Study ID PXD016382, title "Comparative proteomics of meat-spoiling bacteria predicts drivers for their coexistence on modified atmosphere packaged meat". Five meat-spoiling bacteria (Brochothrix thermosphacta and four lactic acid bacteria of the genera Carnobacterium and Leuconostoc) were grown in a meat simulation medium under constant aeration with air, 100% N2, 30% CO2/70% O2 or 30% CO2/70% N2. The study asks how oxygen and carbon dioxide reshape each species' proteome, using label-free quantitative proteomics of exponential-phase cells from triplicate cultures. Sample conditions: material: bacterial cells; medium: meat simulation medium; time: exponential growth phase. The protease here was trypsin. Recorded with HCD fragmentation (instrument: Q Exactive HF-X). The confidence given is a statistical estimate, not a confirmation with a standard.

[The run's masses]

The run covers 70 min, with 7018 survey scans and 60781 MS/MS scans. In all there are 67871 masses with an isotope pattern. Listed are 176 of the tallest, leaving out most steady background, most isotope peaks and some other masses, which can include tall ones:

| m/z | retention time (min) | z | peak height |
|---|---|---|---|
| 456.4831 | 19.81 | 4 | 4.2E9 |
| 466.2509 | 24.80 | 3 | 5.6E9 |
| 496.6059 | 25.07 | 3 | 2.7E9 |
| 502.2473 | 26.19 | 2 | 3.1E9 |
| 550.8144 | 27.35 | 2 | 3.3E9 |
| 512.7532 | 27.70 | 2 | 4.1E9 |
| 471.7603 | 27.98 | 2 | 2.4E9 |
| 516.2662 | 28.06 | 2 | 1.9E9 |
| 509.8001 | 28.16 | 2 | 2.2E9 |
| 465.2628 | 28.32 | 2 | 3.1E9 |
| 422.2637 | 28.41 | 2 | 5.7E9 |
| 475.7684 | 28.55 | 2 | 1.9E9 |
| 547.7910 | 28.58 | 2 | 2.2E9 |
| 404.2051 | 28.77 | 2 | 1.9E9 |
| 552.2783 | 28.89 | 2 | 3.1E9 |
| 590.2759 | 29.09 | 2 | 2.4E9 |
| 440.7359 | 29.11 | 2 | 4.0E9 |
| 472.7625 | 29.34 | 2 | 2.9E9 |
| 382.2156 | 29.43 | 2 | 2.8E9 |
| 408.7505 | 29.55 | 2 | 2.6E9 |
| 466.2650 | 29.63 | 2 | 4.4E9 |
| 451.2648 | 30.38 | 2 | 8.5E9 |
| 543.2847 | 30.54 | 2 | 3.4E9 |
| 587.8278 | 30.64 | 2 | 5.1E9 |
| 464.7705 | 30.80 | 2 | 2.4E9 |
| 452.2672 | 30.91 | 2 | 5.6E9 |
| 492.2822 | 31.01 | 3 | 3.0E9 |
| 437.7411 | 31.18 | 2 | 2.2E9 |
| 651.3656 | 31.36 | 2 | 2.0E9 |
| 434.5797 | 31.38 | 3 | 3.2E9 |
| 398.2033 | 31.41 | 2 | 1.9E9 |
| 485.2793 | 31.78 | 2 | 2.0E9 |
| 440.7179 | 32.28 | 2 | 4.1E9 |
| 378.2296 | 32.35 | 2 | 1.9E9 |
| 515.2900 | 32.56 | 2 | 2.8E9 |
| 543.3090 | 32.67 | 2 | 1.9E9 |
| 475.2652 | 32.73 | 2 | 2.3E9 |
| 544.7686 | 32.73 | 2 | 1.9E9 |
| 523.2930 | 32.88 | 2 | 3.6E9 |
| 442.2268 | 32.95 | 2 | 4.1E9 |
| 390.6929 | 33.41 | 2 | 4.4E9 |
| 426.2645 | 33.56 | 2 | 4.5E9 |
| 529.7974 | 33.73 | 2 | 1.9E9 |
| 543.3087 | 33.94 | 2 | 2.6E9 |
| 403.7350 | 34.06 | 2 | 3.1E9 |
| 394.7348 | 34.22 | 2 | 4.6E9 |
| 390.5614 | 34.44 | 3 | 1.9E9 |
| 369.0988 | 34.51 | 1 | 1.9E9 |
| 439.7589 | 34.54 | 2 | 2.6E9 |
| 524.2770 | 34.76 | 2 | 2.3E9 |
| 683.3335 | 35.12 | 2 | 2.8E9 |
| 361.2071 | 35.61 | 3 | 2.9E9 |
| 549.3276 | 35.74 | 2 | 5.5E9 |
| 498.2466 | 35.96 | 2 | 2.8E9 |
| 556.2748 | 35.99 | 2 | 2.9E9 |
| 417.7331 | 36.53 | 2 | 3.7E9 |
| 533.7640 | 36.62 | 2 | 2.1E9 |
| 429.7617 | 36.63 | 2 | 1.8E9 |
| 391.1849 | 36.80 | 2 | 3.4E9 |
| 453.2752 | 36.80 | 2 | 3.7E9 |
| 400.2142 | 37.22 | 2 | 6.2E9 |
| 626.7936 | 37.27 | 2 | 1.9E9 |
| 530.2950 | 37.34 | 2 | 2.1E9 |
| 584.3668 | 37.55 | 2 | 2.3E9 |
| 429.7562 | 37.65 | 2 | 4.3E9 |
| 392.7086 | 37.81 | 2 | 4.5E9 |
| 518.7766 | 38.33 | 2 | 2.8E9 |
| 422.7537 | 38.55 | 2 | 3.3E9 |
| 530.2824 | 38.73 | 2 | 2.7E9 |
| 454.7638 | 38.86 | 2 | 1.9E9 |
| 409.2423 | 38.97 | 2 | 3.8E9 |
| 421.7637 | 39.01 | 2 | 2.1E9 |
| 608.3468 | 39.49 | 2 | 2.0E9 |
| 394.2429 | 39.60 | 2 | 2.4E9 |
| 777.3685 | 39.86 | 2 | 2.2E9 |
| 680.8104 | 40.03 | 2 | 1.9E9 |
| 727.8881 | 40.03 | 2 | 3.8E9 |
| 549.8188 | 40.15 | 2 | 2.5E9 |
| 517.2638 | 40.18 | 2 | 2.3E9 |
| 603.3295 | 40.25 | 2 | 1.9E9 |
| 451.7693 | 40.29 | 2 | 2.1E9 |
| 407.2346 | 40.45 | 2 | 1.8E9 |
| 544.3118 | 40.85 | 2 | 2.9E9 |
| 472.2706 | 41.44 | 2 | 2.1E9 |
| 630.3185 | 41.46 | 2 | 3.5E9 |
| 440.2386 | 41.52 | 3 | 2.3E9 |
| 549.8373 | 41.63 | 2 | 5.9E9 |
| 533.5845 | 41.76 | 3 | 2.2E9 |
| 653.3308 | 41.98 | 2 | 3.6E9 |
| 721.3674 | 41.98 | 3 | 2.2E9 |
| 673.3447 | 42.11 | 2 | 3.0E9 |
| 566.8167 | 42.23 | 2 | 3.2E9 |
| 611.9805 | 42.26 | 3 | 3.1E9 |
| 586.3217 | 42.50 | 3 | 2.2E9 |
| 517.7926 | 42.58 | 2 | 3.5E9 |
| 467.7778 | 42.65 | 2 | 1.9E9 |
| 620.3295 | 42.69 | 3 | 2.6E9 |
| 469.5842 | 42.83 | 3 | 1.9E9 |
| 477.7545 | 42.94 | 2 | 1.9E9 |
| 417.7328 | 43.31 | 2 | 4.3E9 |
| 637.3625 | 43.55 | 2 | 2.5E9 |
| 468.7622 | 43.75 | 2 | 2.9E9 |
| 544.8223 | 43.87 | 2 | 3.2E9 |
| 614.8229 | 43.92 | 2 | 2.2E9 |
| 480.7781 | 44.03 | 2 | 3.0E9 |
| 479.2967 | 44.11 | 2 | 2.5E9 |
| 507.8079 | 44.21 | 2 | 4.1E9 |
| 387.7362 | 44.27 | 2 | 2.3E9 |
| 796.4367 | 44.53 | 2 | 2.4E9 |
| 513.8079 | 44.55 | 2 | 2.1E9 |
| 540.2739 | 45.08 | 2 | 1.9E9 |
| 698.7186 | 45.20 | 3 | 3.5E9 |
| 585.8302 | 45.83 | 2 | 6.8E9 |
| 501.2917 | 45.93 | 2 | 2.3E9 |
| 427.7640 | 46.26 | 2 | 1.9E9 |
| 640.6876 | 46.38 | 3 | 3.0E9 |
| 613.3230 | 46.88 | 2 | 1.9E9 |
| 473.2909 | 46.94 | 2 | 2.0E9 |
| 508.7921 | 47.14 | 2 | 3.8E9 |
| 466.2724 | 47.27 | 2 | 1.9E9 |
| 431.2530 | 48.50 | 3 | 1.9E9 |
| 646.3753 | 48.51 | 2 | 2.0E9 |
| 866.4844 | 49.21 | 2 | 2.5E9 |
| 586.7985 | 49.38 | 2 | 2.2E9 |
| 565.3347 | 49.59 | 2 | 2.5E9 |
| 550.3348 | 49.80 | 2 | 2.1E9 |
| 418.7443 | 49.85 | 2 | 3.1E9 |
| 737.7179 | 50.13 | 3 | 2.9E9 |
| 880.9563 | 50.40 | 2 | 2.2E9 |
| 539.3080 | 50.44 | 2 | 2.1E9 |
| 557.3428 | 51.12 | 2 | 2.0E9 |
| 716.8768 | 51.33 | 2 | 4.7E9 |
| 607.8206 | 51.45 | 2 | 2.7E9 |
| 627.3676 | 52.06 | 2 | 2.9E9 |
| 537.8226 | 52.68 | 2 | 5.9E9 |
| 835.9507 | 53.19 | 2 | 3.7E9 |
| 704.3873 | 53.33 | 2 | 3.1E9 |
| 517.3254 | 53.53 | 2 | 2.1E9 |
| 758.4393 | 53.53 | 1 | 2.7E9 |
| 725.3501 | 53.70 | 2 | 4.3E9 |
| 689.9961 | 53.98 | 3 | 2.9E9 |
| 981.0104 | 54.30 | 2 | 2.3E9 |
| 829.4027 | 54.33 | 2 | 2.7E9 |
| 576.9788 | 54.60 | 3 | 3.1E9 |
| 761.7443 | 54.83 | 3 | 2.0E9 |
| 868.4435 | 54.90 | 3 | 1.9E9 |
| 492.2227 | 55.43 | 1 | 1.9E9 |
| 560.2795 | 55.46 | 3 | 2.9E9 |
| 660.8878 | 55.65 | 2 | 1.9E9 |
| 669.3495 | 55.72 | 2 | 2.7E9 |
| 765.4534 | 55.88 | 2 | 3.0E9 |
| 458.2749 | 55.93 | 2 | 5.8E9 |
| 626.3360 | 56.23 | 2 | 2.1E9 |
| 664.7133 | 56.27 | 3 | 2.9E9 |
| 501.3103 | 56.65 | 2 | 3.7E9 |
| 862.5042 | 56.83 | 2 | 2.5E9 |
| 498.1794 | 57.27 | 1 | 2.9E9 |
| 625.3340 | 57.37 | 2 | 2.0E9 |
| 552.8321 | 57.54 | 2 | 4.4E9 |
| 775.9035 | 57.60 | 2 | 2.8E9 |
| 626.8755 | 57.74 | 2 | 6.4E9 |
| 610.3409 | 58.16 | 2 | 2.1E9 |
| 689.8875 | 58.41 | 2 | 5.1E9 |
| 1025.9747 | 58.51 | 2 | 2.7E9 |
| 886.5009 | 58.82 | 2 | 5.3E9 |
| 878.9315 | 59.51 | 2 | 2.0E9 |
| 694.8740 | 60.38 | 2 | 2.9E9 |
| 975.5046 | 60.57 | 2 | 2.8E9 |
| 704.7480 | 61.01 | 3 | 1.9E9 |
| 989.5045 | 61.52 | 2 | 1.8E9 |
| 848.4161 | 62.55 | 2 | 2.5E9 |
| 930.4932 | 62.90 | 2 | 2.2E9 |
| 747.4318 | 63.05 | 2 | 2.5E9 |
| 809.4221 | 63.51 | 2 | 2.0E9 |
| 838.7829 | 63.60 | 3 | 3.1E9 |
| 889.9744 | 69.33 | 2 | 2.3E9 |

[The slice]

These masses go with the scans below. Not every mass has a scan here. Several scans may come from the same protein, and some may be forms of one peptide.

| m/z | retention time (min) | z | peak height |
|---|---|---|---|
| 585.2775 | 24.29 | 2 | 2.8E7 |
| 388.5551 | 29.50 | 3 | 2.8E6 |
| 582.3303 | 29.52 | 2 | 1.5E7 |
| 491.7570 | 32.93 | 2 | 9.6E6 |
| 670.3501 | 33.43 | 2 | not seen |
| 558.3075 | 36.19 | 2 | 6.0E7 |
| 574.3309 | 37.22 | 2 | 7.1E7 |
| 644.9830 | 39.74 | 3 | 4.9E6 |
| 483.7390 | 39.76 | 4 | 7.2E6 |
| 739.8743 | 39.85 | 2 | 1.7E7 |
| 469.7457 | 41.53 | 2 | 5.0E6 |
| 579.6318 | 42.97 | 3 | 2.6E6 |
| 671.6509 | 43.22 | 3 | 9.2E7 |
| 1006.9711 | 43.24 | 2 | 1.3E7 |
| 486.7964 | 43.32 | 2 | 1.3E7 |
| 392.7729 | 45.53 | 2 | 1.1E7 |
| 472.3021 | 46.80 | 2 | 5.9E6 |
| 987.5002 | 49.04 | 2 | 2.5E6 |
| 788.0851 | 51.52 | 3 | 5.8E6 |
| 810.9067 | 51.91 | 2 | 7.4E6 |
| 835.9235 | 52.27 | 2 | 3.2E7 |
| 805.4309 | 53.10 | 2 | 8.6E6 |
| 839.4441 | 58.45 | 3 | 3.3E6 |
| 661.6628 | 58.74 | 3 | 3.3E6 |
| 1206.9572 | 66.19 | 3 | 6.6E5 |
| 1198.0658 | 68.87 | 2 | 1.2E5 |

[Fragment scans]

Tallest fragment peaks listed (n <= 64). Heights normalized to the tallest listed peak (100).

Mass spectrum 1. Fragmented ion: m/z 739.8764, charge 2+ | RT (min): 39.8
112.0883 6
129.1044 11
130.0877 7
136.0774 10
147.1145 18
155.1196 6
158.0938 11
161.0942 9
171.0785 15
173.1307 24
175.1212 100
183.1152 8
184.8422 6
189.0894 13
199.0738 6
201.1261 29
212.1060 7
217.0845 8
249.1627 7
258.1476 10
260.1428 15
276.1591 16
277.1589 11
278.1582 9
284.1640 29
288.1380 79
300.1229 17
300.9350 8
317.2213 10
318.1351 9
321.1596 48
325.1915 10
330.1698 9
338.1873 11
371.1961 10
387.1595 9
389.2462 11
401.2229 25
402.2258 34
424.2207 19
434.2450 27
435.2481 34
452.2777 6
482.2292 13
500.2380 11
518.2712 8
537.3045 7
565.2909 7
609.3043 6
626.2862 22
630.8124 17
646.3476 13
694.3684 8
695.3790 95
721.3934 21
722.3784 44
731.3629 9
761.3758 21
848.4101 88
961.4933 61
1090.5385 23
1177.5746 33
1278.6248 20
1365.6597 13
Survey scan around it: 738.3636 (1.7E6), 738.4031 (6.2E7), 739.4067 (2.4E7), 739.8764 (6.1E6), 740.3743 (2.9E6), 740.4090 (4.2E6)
Top candidate: LSTSELSDQEIEK
How sure: high
Could also be: none close
Source protein: MmcQ/YjbR family DNA-binding protein (KIJ07_01625, A0ABS7V241)
Assigned peaks: y1-18 129.1044, y1-17 130.0877, y1 147.1145, a2 173.1307, b2-18 183.1152, b2 201.1261, y2-18 258.1476, y2 276.1591, b3-18 284.1640, internal TSE-18 300.1229, internal TSE 318.1351, internal SEL 330.1698, b4-18 371.1961, y3 389.2462, b5-18 500.2380, y11-18^2 630.8124, y5 646.3476, prec-17^2 731.3629, y6 761.3758, y7 848.4101, y8 961.4933, y9 1090.5385, y10 1177.5746, y11 1278.6248, y12 1365.6597

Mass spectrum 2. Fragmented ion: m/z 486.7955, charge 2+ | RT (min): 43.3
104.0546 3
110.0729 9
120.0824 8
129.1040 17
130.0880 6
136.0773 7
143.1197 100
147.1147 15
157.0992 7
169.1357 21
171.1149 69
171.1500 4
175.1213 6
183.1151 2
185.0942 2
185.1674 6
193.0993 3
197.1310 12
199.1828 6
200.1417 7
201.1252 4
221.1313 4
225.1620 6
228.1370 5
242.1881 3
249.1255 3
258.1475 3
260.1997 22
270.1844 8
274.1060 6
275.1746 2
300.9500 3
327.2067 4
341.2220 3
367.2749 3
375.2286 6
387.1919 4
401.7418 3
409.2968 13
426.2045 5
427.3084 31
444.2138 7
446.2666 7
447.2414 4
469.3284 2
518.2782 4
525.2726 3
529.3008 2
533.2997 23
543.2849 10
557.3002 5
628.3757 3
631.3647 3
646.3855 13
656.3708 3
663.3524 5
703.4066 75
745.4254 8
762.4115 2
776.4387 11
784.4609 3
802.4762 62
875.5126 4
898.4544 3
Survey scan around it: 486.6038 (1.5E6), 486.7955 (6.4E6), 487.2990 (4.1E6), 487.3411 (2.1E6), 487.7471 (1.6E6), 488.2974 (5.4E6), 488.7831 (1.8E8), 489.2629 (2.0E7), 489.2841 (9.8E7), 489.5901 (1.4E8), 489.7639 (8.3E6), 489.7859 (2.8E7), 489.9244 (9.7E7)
Top candidate: AVVGLSADIK
How sure: high
Could also be: none close
Source protein: tRNA(Met) cytidine acetate ligase (tmcAL, A0AB35FXI6)
Assigned peaks: y1-18 129.1040, y1-17 130.0880, a2 143.1197, y1 147.1147, internal VG 157.0992, b2 171.1149, internal LS-18 183.1151, internal LS 201.1252, a3 242.1881, y5-18^2 258.1475, y2 260.1997, b3 270.1844, internal SAD 274.1060, b4 327.2067, y3 375.2286, internal LSAD 387.1919, y8^2 401.7418, y4 446.2666, y5 533.2997, y6-18 628.3757, y6 646.3855, y7 703.4066, y8-18 784.4609, y8 802.4762

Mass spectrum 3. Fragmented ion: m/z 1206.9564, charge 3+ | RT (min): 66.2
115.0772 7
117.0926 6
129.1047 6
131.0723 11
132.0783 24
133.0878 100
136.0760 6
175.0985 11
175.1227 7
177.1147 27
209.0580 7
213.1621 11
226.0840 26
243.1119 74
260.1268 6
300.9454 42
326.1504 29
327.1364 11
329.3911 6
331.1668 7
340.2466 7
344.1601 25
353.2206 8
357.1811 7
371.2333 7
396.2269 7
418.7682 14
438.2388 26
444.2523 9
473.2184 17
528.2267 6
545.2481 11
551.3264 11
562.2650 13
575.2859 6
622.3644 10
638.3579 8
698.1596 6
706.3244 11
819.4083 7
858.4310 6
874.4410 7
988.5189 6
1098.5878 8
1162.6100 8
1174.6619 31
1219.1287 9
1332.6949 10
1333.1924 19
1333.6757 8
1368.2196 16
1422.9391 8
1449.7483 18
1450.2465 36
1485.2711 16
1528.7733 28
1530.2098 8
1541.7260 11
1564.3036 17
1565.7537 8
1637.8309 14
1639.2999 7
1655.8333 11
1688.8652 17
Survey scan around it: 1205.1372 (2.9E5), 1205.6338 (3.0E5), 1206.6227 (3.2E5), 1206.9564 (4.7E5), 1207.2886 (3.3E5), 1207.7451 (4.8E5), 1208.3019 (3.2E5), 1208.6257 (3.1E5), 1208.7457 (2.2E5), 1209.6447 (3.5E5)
Top candidate: NQTFASAYANLLETETGFKLEDPNDILALGYAK picked at isotope +1
How sure: fairly high
Could also be: none close
Source protein: tRNA(Met) cytidine acetate ligase (tmcAL, A0AB35FXI6)
Assigned peaks: y1-18 129.1047, Y immonium 136.0760, b2-17 226.0840, b2 243.1119, b3-18 326.1504, b3-17 327.1364, b3 344.1601, internal KLE-18 353.2206, internal KLE 371.2333, y4 438.2388, b4-18 473.2184, b5-17 545.2481, y5 551.3264, b5 562.2650, y6 622.3644, y21^2 1162.6100, y11 1174.6619, y22^2 1219.1287, y24^2 1332.6949, y24^2 M+1 1333.1924, y25^2 1368.2196, y26^2 1449.7483, y26^2 M+1 1450.2465, y27^2 1485.2711, y28^2 1528.7733, y29^2 1564.3036, y30^2 1637.8309

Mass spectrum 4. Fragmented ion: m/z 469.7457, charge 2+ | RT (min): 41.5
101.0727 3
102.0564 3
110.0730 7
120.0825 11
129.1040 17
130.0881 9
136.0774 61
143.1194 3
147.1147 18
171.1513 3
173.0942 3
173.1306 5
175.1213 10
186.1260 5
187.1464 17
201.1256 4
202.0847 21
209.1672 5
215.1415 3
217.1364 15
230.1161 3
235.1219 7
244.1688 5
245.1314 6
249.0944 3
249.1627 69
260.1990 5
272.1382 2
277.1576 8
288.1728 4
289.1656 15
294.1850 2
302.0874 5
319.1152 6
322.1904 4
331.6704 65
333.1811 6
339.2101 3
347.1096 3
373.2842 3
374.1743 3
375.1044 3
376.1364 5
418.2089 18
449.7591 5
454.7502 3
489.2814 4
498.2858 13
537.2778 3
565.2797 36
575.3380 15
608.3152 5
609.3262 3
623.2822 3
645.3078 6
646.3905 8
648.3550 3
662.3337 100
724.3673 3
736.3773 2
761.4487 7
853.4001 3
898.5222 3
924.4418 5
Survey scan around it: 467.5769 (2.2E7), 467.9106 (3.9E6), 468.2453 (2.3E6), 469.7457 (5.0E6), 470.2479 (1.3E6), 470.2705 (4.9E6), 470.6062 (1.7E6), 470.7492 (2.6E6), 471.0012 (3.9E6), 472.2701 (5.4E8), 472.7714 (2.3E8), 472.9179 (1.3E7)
Top candidate: YIPFENR
How sure: fairly high
Could also be: none close
Source protein: Glycosyltransferase family 2 protein (KII88_01075, A0AB35FWS4)
Assigned peaks: E immonium 102.0564, F immonium 120.0825, Y immonium 136.0774, y1 175.1213, internal PF-28 217.1364, internal PF 245.1314, a2 249.1627, y2-17 272.1382, b2 277.1576, y2 289.1656, y5^2 331.6704, internal PFE 374.1743, y3 418.2089, y4 565.2797, y5-17 645.3078, y5 662.3337

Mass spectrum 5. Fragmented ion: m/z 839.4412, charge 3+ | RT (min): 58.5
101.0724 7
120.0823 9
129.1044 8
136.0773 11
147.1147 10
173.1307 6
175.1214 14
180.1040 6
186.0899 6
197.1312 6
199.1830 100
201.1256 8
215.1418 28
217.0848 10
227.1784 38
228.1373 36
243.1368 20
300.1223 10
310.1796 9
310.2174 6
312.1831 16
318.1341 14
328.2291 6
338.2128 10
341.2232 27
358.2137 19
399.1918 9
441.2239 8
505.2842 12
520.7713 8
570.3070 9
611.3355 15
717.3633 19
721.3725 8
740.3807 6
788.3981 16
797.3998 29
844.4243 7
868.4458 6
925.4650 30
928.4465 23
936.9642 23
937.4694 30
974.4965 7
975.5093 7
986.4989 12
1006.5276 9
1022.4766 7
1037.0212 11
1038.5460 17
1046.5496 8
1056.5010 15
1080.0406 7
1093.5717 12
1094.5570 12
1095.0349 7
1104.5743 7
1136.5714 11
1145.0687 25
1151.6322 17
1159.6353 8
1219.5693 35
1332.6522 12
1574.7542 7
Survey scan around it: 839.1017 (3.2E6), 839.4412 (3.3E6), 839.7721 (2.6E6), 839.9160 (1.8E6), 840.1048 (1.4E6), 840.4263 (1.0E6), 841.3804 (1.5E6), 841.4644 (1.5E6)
Top candidate: LITDTVGQLNQIYQMGEGLEHR picked at isotope +1
How sure: high
Could also be: none close
Source protein: tRNA(Met) cytidine acetate ligase (tmcAL, A0AB35FXI6)
Assigned peaks: Q immonium 101.0724, Y immonium 136.0773, internal TV-28 173.1307, y1 175.1214, internal GQ 186.0899, internal IT-18 197.1312, a2 199.1830, internal TV 201.1256, internal IT 215.1418, internal TD 217.0848, b2 227.1784, internal LN 228.1373, internal LE 243.1368, internal TDT-18 300.1223, b3-18 310.2174, y2 312.1831, internal TDT 318.1341, b3 328.2291, y3 441.2239, y5 611.3355, y6 740.3807, y7 797.3998, y14^2 844.4243, y8 928.4465, y16^2 936.9642, y16^2 M+1 937.4694, y17^2 986.4989, y18^2 1037.0212, b10-17 1038.5460, y9 1056.5010, y20^2 1145.0687, y10 1219.5693, y11 1332.6522, y13 1574.7542

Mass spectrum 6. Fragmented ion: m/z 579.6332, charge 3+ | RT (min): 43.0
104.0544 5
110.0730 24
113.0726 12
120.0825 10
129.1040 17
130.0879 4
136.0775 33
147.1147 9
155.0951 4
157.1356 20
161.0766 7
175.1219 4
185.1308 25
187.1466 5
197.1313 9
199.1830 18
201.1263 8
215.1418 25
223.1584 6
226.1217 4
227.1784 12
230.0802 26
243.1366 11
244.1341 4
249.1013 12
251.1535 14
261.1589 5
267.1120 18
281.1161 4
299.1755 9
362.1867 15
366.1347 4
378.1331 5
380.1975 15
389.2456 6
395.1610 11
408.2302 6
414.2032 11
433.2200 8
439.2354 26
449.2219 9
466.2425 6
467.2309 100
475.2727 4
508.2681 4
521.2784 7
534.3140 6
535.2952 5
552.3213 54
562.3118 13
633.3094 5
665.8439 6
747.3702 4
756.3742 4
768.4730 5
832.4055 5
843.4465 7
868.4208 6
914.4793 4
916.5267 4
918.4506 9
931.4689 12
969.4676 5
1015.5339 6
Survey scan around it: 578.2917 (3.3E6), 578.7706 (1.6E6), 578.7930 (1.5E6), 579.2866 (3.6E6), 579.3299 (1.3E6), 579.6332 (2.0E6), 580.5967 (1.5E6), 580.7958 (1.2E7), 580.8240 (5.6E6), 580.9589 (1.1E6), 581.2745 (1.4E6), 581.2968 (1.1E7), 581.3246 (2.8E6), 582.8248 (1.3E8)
Top candidate: EIYSDITAGYYANKK picked at isotope +1
How sure: fairly high
Could also be: none close
Source protein: MmcQ/YjbR family DNA-binding protein (KIJ07_01625, A0ABS7V241)
Assigned peaks: y1-18 129.1040, y1-17 130.0879, Y immonium 136.0775, y1 147.1147, a2 215.1418, b2 243.1366, y9^2 508.2681, y12^2 665.8439, y13^2 747.3702, y7 843.4465, y8 914.4793, y9 1015.5339

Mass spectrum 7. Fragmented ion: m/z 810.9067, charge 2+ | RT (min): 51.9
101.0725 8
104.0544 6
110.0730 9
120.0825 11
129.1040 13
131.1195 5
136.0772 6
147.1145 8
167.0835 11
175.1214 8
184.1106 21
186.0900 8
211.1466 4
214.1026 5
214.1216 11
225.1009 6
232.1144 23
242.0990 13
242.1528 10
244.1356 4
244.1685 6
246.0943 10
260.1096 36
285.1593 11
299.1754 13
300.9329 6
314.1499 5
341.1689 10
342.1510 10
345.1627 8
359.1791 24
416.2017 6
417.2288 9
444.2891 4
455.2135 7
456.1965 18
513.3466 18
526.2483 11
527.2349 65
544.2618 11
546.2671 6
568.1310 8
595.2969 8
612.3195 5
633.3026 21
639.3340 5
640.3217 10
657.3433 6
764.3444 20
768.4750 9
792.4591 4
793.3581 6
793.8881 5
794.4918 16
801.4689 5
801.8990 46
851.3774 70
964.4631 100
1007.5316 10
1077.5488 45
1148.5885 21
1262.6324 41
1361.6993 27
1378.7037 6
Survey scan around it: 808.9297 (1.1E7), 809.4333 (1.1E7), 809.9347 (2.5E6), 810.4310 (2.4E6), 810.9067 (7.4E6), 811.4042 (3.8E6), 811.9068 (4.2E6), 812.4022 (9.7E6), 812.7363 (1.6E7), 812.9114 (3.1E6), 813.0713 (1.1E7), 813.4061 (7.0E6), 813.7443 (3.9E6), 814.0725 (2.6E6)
Top candidate: QMVNAILSMSENQR
How sure: high
Could also be: none close
Source protein: Glycosyltransferase family 2 protein (KII88_01075, A0AB35FWS4)
Assigned peaks: a1 101.0725, M immonium 104.0544, y1 175.1214, internal NA 186.0900, internal VN 214.1216, a2 232.1144, b2-18 242.0990, b2 260.1096, internal VNA 285.1593, internal NAI 299.1754, b3-18 341.1689, b3-17 342.1510, internal MVN 345.1627, b3 359.1791, internal MVNA 416.2017, y3 417.2288, b4-18 455.2135, b4-17 456.1965, b5-18 526.2483, b5-17 527.2349, b5 544.2618, y4 546.2671, y5 633.3026, b6-18 639.3340, b6-17 640.3217, b6 657.3433, y6 764.3444, prec-18^2 801.8990, y7 851.3774, y8 964.4631, y9 1077.5488, y10 1148.5885, y11 1262.6324, y12 1361.6993

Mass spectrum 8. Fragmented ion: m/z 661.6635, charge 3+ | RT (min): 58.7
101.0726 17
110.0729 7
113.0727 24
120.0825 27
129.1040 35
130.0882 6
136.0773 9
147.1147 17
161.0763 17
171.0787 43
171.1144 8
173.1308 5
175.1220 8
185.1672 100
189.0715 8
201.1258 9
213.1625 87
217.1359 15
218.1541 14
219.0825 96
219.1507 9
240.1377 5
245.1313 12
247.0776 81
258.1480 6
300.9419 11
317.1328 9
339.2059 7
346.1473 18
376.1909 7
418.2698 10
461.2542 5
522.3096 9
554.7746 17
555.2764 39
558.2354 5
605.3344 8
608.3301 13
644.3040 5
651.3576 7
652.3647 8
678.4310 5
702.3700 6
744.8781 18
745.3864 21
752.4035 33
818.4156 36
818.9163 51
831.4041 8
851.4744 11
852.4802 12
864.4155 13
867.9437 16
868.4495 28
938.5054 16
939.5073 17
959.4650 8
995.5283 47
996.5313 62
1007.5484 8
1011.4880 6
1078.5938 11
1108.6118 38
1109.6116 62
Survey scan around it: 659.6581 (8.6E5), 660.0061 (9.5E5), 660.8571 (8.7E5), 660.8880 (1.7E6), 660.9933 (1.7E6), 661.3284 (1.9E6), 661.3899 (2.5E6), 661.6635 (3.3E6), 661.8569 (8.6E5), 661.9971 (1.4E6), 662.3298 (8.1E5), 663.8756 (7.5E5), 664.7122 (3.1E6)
Top candidate: DMVFGSEHADVDFLSLAK picked at isotope +2
How sure: high
Could also be: none close
Source protein: tRNA(Met) cytidine acetate ligase (tmcAL, A0AB35FXI6)
Assigned peaks: H immonium 110.0729, F immonium 120.0825, y1-18 129.1040, y1-17 130.0882, y1 147.1147, y2-17 201.1258, y2 218.1541, a2 219.0825, b2 247.0776, b3 346.1473, internal DFL 376.1909, y4 418.2698, y11^2 608.3301, y6 678.4310, y14^2 744.8781, y14^2 M+1 745.3864, y15^2 818.4156, y15^2 M+1 818.9163, y16^2 867.9437, y16^2 M+1 868.4495, y9 1007.5484, y10 1078.5938

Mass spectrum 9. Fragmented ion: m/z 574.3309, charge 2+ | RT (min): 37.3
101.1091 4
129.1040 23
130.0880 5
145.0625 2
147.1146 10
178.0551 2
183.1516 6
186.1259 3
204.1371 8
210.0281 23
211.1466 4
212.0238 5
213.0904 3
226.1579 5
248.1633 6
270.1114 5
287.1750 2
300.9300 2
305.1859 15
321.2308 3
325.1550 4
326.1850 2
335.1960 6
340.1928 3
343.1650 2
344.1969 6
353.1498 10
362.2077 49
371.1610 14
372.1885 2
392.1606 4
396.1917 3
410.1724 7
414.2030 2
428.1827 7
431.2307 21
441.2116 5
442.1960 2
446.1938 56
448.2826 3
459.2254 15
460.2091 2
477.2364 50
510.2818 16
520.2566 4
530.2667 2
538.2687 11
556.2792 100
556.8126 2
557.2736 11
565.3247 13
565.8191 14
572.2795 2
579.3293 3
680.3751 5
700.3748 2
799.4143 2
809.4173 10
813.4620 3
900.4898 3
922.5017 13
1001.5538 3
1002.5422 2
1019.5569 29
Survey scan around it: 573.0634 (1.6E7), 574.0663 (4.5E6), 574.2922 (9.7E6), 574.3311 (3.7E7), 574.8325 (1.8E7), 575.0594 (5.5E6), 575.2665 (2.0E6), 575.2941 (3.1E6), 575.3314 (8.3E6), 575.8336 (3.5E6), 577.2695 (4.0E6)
Top candidate: KPLETMLSTK
How sure: high
Could also be: none close
Source protein: VIT family protein (C122C_1393, A0A9Q3SWT4)
Assigned peaks: a1 101.1091, y1-18 129.1040, y1-17 130.0880, y1 147.1146, b2 226.1579, y2 248.1633, b3-18 321.2308, y3 335.1960, internal PLE 340.1928, y4 448.2826, y9^2 510.2818, prec-18^2 565.3247, prec-17^2 565.8191, internal PLETM 572.2795, y5 579.3293, y6 680.3751, b6 700.3748, y7 809.4173, b7 813.4620, b8 900.4898, y8 922.5017, b9 1001.5538, y9 1019.5569

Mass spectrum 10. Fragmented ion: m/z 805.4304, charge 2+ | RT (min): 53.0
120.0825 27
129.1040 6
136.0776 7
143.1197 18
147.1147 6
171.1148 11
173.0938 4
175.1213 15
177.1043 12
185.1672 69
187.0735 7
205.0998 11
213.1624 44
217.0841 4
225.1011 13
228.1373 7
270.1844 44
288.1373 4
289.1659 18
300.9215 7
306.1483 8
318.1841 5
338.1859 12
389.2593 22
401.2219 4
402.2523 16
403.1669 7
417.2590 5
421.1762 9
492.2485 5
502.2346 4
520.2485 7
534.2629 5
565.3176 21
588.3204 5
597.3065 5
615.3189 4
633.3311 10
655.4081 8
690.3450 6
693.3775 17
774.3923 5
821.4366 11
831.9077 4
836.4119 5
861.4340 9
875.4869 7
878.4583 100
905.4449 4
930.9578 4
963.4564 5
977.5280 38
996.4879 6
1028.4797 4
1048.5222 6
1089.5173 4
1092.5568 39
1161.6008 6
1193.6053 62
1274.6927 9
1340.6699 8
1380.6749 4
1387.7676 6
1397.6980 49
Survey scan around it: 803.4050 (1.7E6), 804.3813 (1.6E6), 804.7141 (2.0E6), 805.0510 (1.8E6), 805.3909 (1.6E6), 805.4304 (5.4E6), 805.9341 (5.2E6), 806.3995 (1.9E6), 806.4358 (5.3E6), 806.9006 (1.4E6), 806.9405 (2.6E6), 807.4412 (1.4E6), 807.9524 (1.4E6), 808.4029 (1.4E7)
Top candidate: VLGFTDVGQQYLNR
How sure: high
Could also be: none close
Source protein: tRNA(Met) cytidine acetate ligase (tmcAL, A0AB35FXI6)
Assigned peaks: F immonium 120.0825, Y immonium 136.0776, internal LG-28 143.1197, internal LG 171.1148, y1 175.1213, internal GF-28 177.1043, a2 185.1672, internal GF 205.0998, b2 213.1624, internal TD 217.0841, internal LN 228.1373, b3 270.1844, internal GFT-18 288.1373, y2 289.1659, internal GFT 306.1483, internal LGF 318.1841, a4 389.2593, y3 402.2523, b4 417.2590, internal GFTD 421.1762, y4 565.3176, y10^2 597.3065, b6-18 615.3189, b6 633.3311, y12-18^2 690.3450, y5 693.3775, y6 821.4366, y7-17 861.4340, y7 878.4583, y8 977.5280, y9 1092.5568, y10 1193.6053, y11 1340.6699, y12-17 1380.6749, y12 1397.6980

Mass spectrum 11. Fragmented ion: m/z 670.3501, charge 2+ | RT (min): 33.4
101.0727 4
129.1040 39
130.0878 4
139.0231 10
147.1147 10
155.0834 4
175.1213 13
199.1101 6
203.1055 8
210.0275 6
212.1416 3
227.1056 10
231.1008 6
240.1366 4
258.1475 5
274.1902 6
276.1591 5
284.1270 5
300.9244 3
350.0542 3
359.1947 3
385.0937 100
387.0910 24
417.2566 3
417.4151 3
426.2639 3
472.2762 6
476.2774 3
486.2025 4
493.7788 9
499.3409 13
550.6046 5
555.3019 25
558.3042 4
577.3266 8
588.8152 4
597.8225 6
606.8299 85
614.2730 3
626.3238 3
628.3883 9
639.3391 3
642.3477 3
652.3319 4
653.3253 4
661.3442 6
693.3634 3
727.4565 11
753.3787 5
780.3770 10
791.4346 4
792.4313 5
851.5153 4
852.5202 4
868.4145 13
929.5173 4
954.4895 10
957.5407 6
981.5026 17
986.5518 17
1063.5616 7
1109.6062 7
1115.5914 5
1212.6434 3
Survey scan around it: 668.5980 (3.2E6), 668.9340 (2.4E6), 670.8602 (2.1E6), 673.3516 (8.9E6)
Top candidate: TEKIDNYSIEK
How sure: high
Could also be: none close
Source protein: Glycosyltransferase family 2 protein (KII88_01075, A0AB35FWS4)
Assigned peaks: y1-18 129.1040, y1-17 130.0878, y1 147.1147, a2 203.1055, b2 231.1008, y2-18 258.1475, y2 276.1591, b3 359.1947, b4 472.2762, y4 476.2774, y9^2 555.3019, y5 639.3391, prec-18^2 661.3442, y6 753.3787, y7 868.4145, y8 981.5026, y9 1109.6062

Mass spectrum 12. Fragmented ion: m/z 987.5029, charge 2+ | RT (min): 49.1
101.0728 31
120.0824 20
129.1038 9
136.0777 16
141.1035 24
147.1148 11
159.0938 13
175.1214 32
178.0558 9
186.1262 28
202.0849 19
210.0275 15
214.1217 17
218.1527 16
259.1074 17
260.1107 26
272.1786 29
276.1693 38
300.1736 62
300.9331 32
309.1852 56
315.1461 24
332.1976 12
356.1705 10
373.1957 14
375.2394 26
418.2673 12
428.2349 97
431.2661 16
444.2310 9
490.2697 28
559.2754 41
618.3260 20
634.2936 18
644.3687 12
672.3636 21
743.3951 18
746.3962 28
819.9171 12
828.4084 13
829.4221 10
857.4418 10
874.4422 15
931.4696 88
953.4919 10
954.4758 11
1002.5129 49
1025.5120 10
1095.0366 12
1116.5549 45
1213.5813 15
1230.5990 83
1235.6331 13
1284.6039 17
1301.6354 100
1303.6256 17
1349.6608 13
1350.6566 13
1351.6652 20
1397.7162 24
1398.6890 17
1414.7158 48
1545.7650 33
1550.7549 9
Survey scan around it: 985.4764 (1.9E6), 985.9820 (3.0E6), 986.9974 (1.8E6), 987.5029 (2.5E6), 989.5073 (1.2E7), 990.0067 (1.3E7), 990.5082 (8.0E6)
Top candidate: LWQMLANNAGQQQDVTR picked at isotope +1
How sure: high
Could also be: none close
Source protein: tRNA(Met) cytidine acetate ligase (tmcAL, A0AB35FXI6)
Assigned peaks: Q immonium 101.0728, W immonium 159.0938, y1 175.1214, internal QM 260.1107, a2 272.1786, y2 276.1693, b2 300.1736, internal WQ 315.1461, internal QML 373.1957, y3 375.2394, b3 428.2349, internal QMLA 444.2310, y4 490.2697, b4 559.2754, y5 618.3260, a5 644.3687, b5 672.3636, b6 743.3951, y6 746.3962, y15-18^2 828.4084, b7 857.4418, y7 874.4422, y8 931.4696, y9 1002.5129, b9-17 1025.5120, y10 1116.5549, y11-17 1213.5813, y11 1230.5990, y12-17 1284.6039, y12 1301.6354, y13 1414.7158, y14 1545.7650

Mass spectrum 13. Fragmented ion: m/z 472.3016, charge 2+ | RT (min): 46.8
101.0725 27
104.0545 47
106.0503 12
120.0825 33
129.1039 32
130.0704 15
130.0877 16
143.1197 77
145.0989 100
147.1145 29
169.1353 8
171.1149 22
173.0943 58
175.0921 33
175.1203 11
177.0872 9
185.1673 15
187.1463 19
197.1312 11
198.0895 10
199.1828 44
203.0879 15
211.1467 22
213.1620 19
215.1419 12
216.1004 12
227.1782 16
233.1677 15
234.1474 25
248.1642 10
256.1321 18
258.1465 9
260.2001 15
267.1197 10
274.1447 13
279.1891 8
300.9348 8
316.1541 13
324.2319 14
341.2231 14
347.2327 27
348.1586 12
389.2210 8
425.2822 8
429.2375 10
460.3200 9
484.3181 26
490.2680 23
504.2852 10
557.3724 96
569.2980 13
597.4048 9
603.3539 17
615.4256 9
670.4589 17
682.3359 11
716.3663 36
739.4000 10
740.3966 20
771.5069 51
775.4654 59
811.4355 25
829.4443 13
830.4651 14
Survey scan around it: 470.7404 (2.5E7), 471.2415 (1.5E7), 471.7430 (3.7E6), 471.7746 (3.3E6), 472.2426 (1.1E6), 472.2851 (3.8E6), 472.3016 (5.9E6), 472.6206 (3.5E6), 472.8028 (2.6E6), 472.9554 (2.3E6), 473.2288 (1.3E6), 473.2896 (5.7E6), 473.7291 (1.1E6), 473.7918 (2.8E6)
Top candidate: TATLPLISK
How sure: high
Could also be: none close
Source protein: tRNA(Met) cytidine acetate ligase (tmcAL, A0AB35FXI6)
Assigned peaks: y1-18 129.1039, y1-17 130.0877, a2 145.0989, y1 147.1145, b2 173.0943, y2 234.1474, b3-18 256.1321, b3 274.1447, y5^2 279.1891, internal LPL 324.2319, y3 347.2327, internal TLPL 425.2822, y4 460.3200, y5 557.3724, y6 670.4589, y7 771.5069

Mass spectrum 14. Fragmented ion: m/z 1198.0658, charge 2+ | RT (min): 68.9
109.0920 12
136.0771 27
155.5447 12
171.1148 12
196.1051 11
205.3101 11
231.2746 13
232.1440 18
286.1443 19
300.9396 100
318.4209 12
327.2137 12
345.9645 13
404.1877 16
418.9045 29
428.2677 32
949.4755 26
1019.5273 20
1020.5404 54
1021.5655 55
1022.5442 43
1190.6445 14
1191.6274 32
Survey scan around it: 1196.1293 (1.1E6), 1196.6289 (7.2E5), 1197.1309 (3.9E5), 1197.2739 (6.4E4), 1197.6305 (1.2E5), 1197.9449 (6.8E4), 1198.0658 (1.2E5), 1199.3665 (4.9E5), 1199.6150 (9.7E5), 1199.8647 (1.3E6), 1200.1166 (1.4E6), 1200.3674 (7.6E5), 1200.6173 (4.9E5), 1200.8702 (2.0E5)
Top candidate: none found

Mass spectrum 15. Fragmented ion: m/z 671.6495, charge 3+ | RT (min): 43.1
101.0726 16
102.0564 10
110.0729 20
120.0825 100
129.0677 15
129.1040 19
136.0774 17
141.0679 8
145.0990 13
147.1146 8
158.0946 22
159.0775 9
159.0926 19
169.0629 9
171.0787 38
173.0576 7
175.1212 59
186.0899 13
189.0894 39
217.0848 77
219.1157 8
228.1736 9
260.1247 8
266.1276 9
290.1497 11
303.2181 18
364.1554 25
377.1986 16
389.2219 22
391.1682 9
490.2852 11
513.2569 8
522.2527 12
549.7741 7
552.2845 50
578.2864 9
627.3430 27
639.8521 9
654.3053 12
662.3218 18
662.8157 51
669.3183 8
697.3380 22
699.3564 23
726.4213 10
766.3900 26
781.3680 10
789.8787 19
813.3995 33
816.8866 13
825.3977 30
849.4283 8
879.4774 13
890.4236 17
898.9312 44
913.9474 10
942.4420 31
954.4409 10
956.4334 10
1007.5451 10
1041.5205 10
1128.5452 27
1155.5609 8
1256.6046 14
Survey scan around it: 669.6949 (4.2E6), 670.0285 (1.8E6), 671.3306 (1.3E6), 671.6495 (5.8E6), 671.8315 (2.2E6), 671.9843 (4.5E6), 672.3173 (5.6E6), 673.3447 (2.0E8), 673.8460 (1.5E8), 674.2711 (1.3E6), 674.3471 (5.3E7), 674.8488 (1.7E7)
Top candidate: TDFAGQHQSVENFYVDR
How sure: high
Could also be: none close
Source protein: VIT family protein (C122C_1393, A0A9Q3SWT4)
Assigned peaks: Q immonium 101.0726, E immonium 102.0564, H immonium 110.0729, F immonium 120.0825, internal AG 129.0677, Y immonium 136.0774, y1-17 158.0946, y1 175.1212, internal GQ 186.0899, a2 189.0894, b2 217.0848, internal FA 219.1157, internal QH 266.1276, y2 290.1497, b3 364.1554, y3 389.2219, internal ENF 391.1682, y4 552.2845, y11^2 697.3380, y5 699.3564, y13-17^2 781.3680, y13^2 789.8787, y6 813.3995, y14-17^2 816.8866, y14^2 825.3977, y15-17^2 890.4236, y15^2 898.9312, y7 942.4420, y8 1041.5205, y9 1128.5452, y10 1256.6046

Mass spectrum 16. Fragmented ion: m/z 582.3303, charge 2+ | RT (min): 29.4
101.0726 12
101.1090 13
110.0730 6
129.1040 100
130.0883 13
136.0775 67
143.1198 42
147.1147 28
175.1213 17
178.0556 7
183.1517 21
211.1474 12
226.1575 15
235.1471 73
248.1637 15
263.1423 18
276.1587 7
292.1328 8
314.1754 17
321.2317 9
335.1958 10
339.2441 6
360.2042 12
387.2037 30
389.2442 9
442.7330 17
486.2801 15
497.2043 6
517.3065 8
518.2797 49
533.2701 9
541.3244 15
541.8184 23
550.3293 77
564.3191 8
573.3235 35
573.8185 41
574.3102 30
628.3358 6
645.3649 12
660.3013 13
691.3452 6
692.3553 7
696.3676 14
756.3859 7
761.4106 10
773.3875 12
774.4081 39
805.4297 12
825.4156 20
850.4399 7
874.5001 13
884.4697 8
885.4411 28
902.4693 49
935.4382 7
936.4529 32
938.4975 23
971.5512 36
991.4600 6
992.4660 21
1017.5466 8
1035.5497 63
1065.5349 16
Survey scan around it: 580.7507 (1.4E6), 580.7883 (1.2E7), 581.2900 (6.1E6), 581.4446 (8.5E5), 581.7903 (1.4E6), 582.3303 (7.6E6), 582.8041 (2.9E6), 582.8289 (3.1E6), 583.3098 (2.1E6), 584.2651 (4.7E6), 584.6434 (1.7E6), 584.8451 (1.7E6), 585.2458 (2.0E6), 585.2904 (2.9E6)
Compared with scan 9, this peptide measures about 16.00 Da heavier. Recurring here: that scan's b2, y1, y2 and y3. Moved by the same mass: that scan's b9 to 1017.5466, y6 to 696.3676, y7 to 825.4156, y8 to 938.4975, y9 to 1035.5497.
Top candidate: KPLETM[Oxidation]LSTK
How sure: high
Could also be: none close
Source protein: VIT family protein (C122C_1393, A0A9Q3SWT4)
Assigned peaks: a1 101.1090, y1-18 129.1040, y1-17 130.0883, y1 147.1147, b2 226.1575, y2 248.1637, b3-18 321.2317, y3 335.1958, b3 339.2441, y9-64^2 486.2801, y9^2 518.2797, prec-64^2 550.3293, prec-18^2 573.3235, prec-17^2 573.8185, y6 696.3676, y7-64 761.4106, y7 825.4156, y8-64 874.5001, y8 938.4975, y9-64 971.5512, b9 1017.5466, y9 1035.5497

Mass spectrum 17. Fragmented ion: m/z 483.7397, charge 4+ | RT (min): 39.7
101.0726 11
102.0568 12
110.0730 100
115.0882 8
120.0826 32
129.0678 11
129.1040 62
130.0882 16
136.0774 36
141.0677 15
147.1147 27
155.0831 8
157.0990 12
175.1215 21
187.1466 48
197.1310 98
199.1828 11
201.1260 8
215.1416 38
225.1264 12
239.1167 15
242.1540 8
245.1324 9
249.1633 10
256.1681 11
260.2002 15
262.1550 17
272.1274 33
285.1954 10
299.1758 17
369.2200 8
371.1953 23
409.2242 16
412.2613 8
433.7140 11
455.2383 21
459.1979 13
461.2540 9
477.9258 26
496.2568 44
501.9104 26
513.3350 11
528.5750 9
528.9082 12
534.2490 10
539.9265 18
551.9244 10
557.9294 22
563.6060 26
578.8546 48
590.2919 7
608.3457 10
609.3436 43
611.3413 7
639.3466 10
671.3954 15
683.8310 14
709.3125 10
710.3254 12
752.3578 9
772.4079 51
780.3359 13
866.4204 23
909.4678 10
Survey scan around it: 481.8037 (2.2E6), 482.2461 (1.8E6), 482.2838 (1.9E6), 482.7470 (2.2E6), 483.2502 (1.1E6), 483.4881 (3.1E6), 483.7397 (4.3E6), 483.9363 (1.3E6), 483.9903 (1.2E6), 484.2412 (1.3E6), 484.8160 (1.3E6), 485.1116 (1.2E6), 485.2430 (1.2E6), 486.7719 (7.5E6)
Top candidate: ELANHDENVHYISFSR picked at isotope +1
How sure: high
Could also be: none close
Source protein: Glycosyltransferase family 2 protein (KII88_01075, A0AB35FWS4)
Assigned peaks: a1 102.0568, H immonium 110.0730, F immonium 120.0826, Y immonium 136.0774, y1 175.1215, internal IS 201.1260, a2 215.1416, b2-18 225.1264, y2 262.1550, internal LAN 299.1758, y3 409.2242, y7^2 455.2383, y4 496.2568, y12^3 501.9104, y13^3 539.9265, y14^3 563.6060, y5 609.3436, y11^2 683.8310, y12^2 752.3578, y6 772.4079, y7 909.4678

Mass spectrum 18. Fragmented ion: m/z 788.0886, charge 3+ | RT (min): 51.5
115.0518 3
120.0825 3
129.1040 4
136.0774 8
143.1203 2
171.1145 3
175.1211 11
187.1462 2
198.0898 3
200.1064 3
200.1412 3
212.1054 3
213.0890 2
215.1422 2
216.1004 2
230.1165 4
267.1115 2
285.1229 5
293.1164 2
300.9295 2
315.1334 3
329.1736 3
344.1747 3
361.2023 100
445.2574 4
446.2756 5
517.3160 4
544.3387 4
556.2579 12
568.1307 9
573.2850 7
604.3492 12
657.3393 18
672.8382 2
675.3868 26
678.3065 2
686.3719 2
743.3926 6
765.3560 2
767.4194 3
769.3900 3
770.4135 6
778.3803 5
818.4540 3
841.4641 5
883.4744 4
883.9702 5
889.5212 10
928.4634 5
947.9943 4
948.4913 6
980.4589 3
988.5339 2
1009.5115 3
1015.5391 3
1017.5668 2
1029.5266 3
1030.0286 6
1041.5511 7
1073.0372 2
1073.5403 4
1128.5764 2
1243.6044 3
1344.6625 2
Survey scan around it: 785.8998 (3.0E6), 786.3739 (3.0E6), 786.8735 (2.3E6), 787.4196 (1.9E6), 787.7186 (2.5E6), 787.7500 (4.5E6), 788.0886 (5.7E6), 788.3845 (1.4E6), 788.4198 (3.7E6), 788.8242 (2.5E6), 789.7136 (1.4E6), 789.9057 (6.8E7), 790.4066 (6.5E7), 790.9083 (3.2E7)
Top candidate: VAAGYHDTLLSDTQTIASASAIR picked at isotope +1
How sure: high
Could also be: none close
Source protein: tRNA(Met) cytidine acetate ligase (tmcAL, A0AB35FXI6)
Assigned peaks: Y immonium 136.0774, a2 143.1203, b2 171.1145, y1 175.1211, internal AAG 200.1064, internal ASA-18 212.1054, internal ASA 230.1165, y9^2 445.2574, y4 446.2756, y5 517.3160, y6 604.3492, b13^2 672.8382, y7 675.3868, b15-18^2 778.3803, y9 889.5212, b9 928.4634, y10 1017.5668, b10 1041.5511, b11 1128.5764, b12 1243.6044, b13 1344.6625

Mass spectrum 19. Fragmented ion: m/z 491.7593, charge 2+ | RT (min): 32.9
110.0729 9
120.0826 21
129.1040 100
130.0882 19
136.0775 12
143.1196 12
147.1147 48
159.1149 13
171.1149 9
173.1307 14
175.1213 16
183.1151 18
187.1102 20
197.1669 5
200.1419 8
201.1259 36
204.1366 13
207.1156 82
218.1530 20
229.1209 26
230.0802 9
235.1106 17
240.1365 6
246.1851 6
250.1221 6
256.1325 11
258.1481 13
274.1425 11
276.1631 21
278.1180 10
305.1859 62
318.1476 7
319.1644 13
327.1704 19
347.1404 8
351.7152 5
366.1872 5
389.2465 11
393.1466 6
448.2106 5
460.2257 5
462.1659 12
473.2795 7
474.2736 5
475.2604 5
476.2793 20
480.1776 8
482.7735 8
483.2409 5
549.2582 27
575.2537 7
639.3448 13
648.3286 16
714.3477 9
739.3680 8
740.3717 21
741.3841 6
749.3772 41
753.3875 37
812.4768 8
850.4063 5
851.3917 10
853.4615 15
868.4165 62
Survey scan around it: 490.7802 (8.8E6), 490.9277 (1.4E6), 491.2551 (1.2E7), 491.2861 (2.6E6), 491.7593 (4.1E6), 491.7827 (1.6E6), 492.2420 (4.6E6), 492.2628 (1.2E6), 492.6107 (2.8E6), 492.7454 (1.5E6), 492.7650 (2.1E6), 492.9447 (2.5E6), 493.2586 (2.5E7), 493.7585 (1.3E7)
Top candidate: IDNYSIEK picked at isotope +1
How sure: high
Could also be: none close
Source protein: Glycosyltransferase family 2 protein (KII88_01075, A0AB35FWS4)
Assigned peaks: y1-18 129.1040, y1-17 130.0882, Y immonium 136.0775, y1 147.1147, a2 201.1259, b2 229.1209, y2-18 258.1481, y2 276.1631, y3 389.2465, internal DNY 393.1466, y4 476.2793, internal DNYS 480.1776, b5-18 575.2537, y5 639.3448, y6 753.3875, y7-18 850.4063, y7-17 851.3917, y7 868.4165

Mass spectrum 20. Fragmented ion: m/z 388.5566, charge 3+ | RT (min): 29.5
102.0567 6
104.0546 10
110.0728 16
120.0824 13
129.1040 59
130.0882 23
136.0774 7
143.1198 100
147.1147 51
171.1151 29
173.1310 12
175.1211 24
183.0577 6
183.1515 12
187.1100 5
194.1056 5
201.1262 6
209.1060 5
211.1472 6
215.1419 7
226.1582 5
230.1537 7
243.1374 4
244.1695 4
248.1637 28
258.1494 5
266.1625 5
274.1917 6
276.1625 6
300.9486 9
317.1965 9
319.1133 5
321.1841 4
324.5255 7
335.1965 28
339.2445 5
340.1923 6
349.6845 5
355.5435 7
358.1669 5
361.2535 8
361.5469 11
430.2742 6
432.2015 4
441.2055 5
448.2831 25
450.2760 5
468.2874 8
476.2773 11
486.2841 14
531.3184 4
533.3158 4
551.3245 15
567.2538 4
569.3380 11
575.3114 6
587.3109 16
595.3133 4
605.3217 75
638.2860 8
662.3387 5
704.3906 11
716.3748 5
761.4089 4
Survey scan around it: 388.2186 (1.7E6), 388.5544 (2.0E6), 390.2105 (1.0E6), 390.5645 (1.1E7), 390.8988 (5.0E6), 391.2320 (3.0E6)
Same neutral mass as scan 16, in a different charge state and at about the same time. Shared peaks include that scan's b2, b3, y1, y2 and y3.
Top candidate: KPLETM[Oxidation]LSTK
How sure: high
Could also be: none close
Source protein: VIT family protein (C122C_1393, A0A9Q3SWT4)
Assigned peaks: E immonium 102.0567, M immonium 104.0546, y1-18 129.1040, y1-17 130.0882, y1 147.1147, b2 226.1582, y2-18 230.1537, y2 248.1637, y3 335.1965, b3 339.2445, internal PLE 340.1923, b6-18^2 349.6845, y4-18 430.2742, y4 448.2831, b4-18 450.2760, b4 468.2874, y5-64 531.3184, b5-18 551.3245, b5 569.3380, b6 716.3748, y7-64 761.4089

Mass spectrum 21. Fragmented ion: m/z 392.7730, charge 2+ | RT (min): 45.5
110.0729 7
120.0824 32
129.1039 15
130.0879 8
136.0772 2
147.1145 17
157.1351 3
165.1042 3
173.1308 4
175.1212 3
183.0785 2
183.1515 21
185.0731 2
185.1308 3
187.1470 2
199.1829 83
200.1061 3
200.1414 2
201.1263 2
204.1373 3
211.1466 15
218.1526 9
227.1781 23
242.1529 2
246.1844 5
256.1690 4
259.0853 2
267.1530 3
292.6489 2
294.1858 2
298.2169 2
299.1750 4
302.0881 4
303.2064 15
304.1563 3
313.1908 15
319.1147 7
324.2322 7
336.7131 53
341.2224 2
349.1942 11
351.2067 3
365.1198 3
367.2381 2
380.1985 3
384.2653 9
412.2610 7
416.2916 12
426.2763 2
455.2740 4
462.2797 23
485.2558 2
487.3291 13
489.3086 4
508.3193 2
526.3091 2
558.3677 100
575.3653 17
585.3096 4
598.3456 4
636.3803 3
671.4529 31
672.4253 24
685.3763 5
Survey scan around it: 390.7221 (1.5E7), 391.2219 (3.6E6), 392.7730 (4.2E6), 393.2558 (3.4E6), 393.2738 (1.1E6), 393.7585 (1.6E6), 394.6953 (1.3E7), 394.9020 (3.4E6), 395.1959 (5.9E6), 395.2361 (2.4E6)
Top candidate: LLAALGVK
How sure: high
Could also be: none close
Source protein: tRNA(Met) cytidine acetate ligase (tmcAL, A0AB35FXI6)
Assigned peaks: y1-18 129.1039, y1-17 130.0879, y1 147.1145, internal LA-28 157.1351, internal LA 185.1308, a2 199.1829, b2 227.1781, internal ALG 242.1529, y2 246.1844, internal LAA 256.1690, b3 298.2169, y3 303.2064, internal AALG 313.1908, internal ALGV 341.2224, y4 416.2916, y5 487.3291, y6 558.3677, y7 671.4529

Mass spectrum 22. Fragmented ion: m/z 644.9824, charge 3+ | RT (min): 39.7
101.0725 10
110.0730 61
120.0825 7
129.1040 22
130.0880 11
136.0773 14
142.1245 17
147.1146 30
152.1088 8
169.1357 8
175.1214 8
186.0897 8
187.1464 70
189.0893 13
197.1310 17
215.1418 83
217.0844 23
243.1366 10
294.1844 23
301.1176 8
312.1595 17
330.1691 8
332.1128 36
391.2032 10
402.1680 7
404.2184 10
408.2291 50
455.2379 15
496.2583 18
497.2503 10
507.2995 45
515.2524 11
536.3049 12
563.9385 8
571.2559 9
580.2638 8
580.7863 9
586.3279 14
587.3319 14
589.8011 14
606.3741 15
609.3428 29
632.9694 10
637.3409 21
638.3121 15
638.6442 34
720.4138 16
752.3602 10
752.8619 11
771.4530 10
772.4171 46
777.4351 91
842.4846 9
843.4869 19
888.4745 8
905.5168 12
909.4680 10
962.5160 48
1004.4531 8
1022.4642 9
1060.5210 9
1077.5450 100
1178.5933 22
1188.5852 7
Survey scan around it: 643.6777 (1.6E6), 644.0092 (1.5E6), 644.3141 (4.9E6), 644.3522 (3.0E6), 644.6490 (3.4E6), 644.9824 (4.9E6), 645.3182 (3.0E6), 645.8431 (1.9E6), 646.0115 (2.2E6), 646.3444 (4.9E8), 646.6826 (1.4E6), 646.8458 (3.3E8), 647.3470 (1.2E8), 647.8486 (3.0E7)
Top candidate: ELANHDENVHYISFSR picked at isotope +2
How sure: fairly high
Could also be: none close
Source protein: Glycosyltransferase family 2 protein (KII88_01075, A0AB35FWS4)
Assigned peaks: H immonium 110.0730, F immonium 120.0825, Y immonium 136.0773, y1 175.1214, a2 215.1418, b2 243.1366, y7^2 455.2379, y4 496.2583, b10-18^2 571.2559, b10^2 580.2638, y5 609.3428, prec-18^3 638.3121, prec-17^3 638.6442, y12^2 752.3602, y12^2 M+1 752.8619, y7 909.4680, b9-18 1004.4531, b9 1022.4642

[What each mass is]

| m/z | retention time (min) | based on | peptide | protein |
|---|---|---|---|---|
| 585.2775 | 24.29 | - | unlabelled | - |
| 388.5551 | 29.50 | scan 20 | KPLETM[Oxidation]LSTK | VIT family protein (A0A9Q3SWT4) |
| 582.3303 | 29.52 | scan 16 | KPLETM[Oxidation]LSTK | VIT family protein (A0A9Q3SWT4) |
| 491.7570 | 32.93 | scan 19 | IDNYSIEK picked at isotope +1 | Glycosyltransferase family 2 protein (A0AB35FWS4) |
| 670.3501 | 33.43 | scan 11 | TEKIDNYSIEK | Glycosyltransferase family 2 protein (A0AB35FWS4) |
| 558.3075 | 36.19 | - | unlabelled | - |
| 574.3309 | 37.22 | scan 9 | KPLETMLSTK | VIT family protein (A0A9Q3SWT4) |
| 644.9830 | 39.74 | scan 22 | ELANHDENVHYISFSR picked at isotope +2 | Glycosyltransferase family 2 protein (A0AB35FWS4) |
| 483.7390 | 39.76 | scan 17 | ELANHDENVHYISFSR picked at isotope +1 | Glycosyltransferase family 2 protein (A0AB35FWS4) |
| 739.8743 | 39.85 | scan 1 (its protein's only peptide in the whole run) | LSTSELSDQEIEK | MmcQ/YjbR family DNA-binding protein (A0ABS7V241) (rests on one peptide) |
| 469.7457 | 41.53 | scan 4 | YIPFENR | Glycosyltransferase family 2 protein (A0AB35FWS4) |
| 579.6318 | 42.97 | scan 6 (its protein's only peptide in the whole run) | EIYSDITAGYYANKK picked at isotope +1 | MmcQ/YjbR family DNA-binding protein (A0ABS7V241) (rests on one peptide) |
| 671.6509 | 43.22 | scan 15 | TDFAGQHQSVENFYVDR | VIT family protein (A0A9Q3SWT4) |
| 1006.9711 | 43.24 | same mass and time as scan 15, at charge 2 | TDFAGQHQSVENFYVDR | VIT family protein (A0A9Q3SWT4) |
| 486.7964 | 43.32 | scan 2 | AVVGLSADIK | tmcAL |
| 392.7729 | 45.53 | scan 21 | LLAALGVK | tmcAL |
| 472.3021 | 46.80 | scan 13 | TATLPLISK | tmcAL |
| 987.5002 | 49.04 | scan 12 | LWQMLANNAGQQQDVTR picked at isotope +1 | tmcAL |
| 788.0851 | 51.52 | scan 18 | VAAGYHDTLLSDTQTIASASAIR picked at isotope +1 | tmcAL |
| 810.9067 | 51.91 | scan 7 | QMVNAILSMSENQR | Glycosyltransferase family 2 protein (A0AB35FWS4) |
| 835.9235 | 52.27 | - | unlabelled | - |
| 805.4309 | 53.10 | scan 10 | VLGFTDVGQQYLNR | tmcAL |
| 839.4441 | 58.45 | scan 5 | LITDTVGQLNQIYQMGEGLEHR picked at isotope +1 | tmcAL |
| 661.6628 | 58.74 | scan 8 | DMVFGSEHADVDFLSLAK picked at isotope +2 | tmcAL |
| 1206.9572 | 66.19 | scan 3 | NQTFASAYANLLETETGFKLEDPNDILALGYAK picked at isotope +1 | tmcAL |
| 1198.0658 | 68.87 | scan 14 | unlabelled | - |

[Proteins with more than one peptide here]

- Scans 1 and 6: 2 peptides of MmcQ/YjbR family DNA-binding protein (KIJ07_01625, A0ABS7V241). These scans cover residues 70-84 and 91-103 of its 128 residues.
- Scans 2, 3, 5, 8, 10, 12, 13, 18 and 21: 9 peptides of tRNA(Met) cytidine acetate ligase (tmcAL, A0AB35FXI6). These scans cover residues 89-114, 129-171, 178-200, 244-265, 323-336, 340-348 and 367-383 of its 392 residues.
- Scans 4, 7, 11, 17, 19 and 22: 5 peptides of Glycosyltransferase family 2 protein (KII88_01075, A0AB35FWS4). These scans cover residues 2-12, 66-81, 176-189 and 204-210 of its 319 residues.
- Scans 9, 15, 16 and 20: 2 peptides of VIT family protein (C122C_1393, A0A9Q3SWT4). These scans cover residues 98-114 and 132-141 of its 234 residues.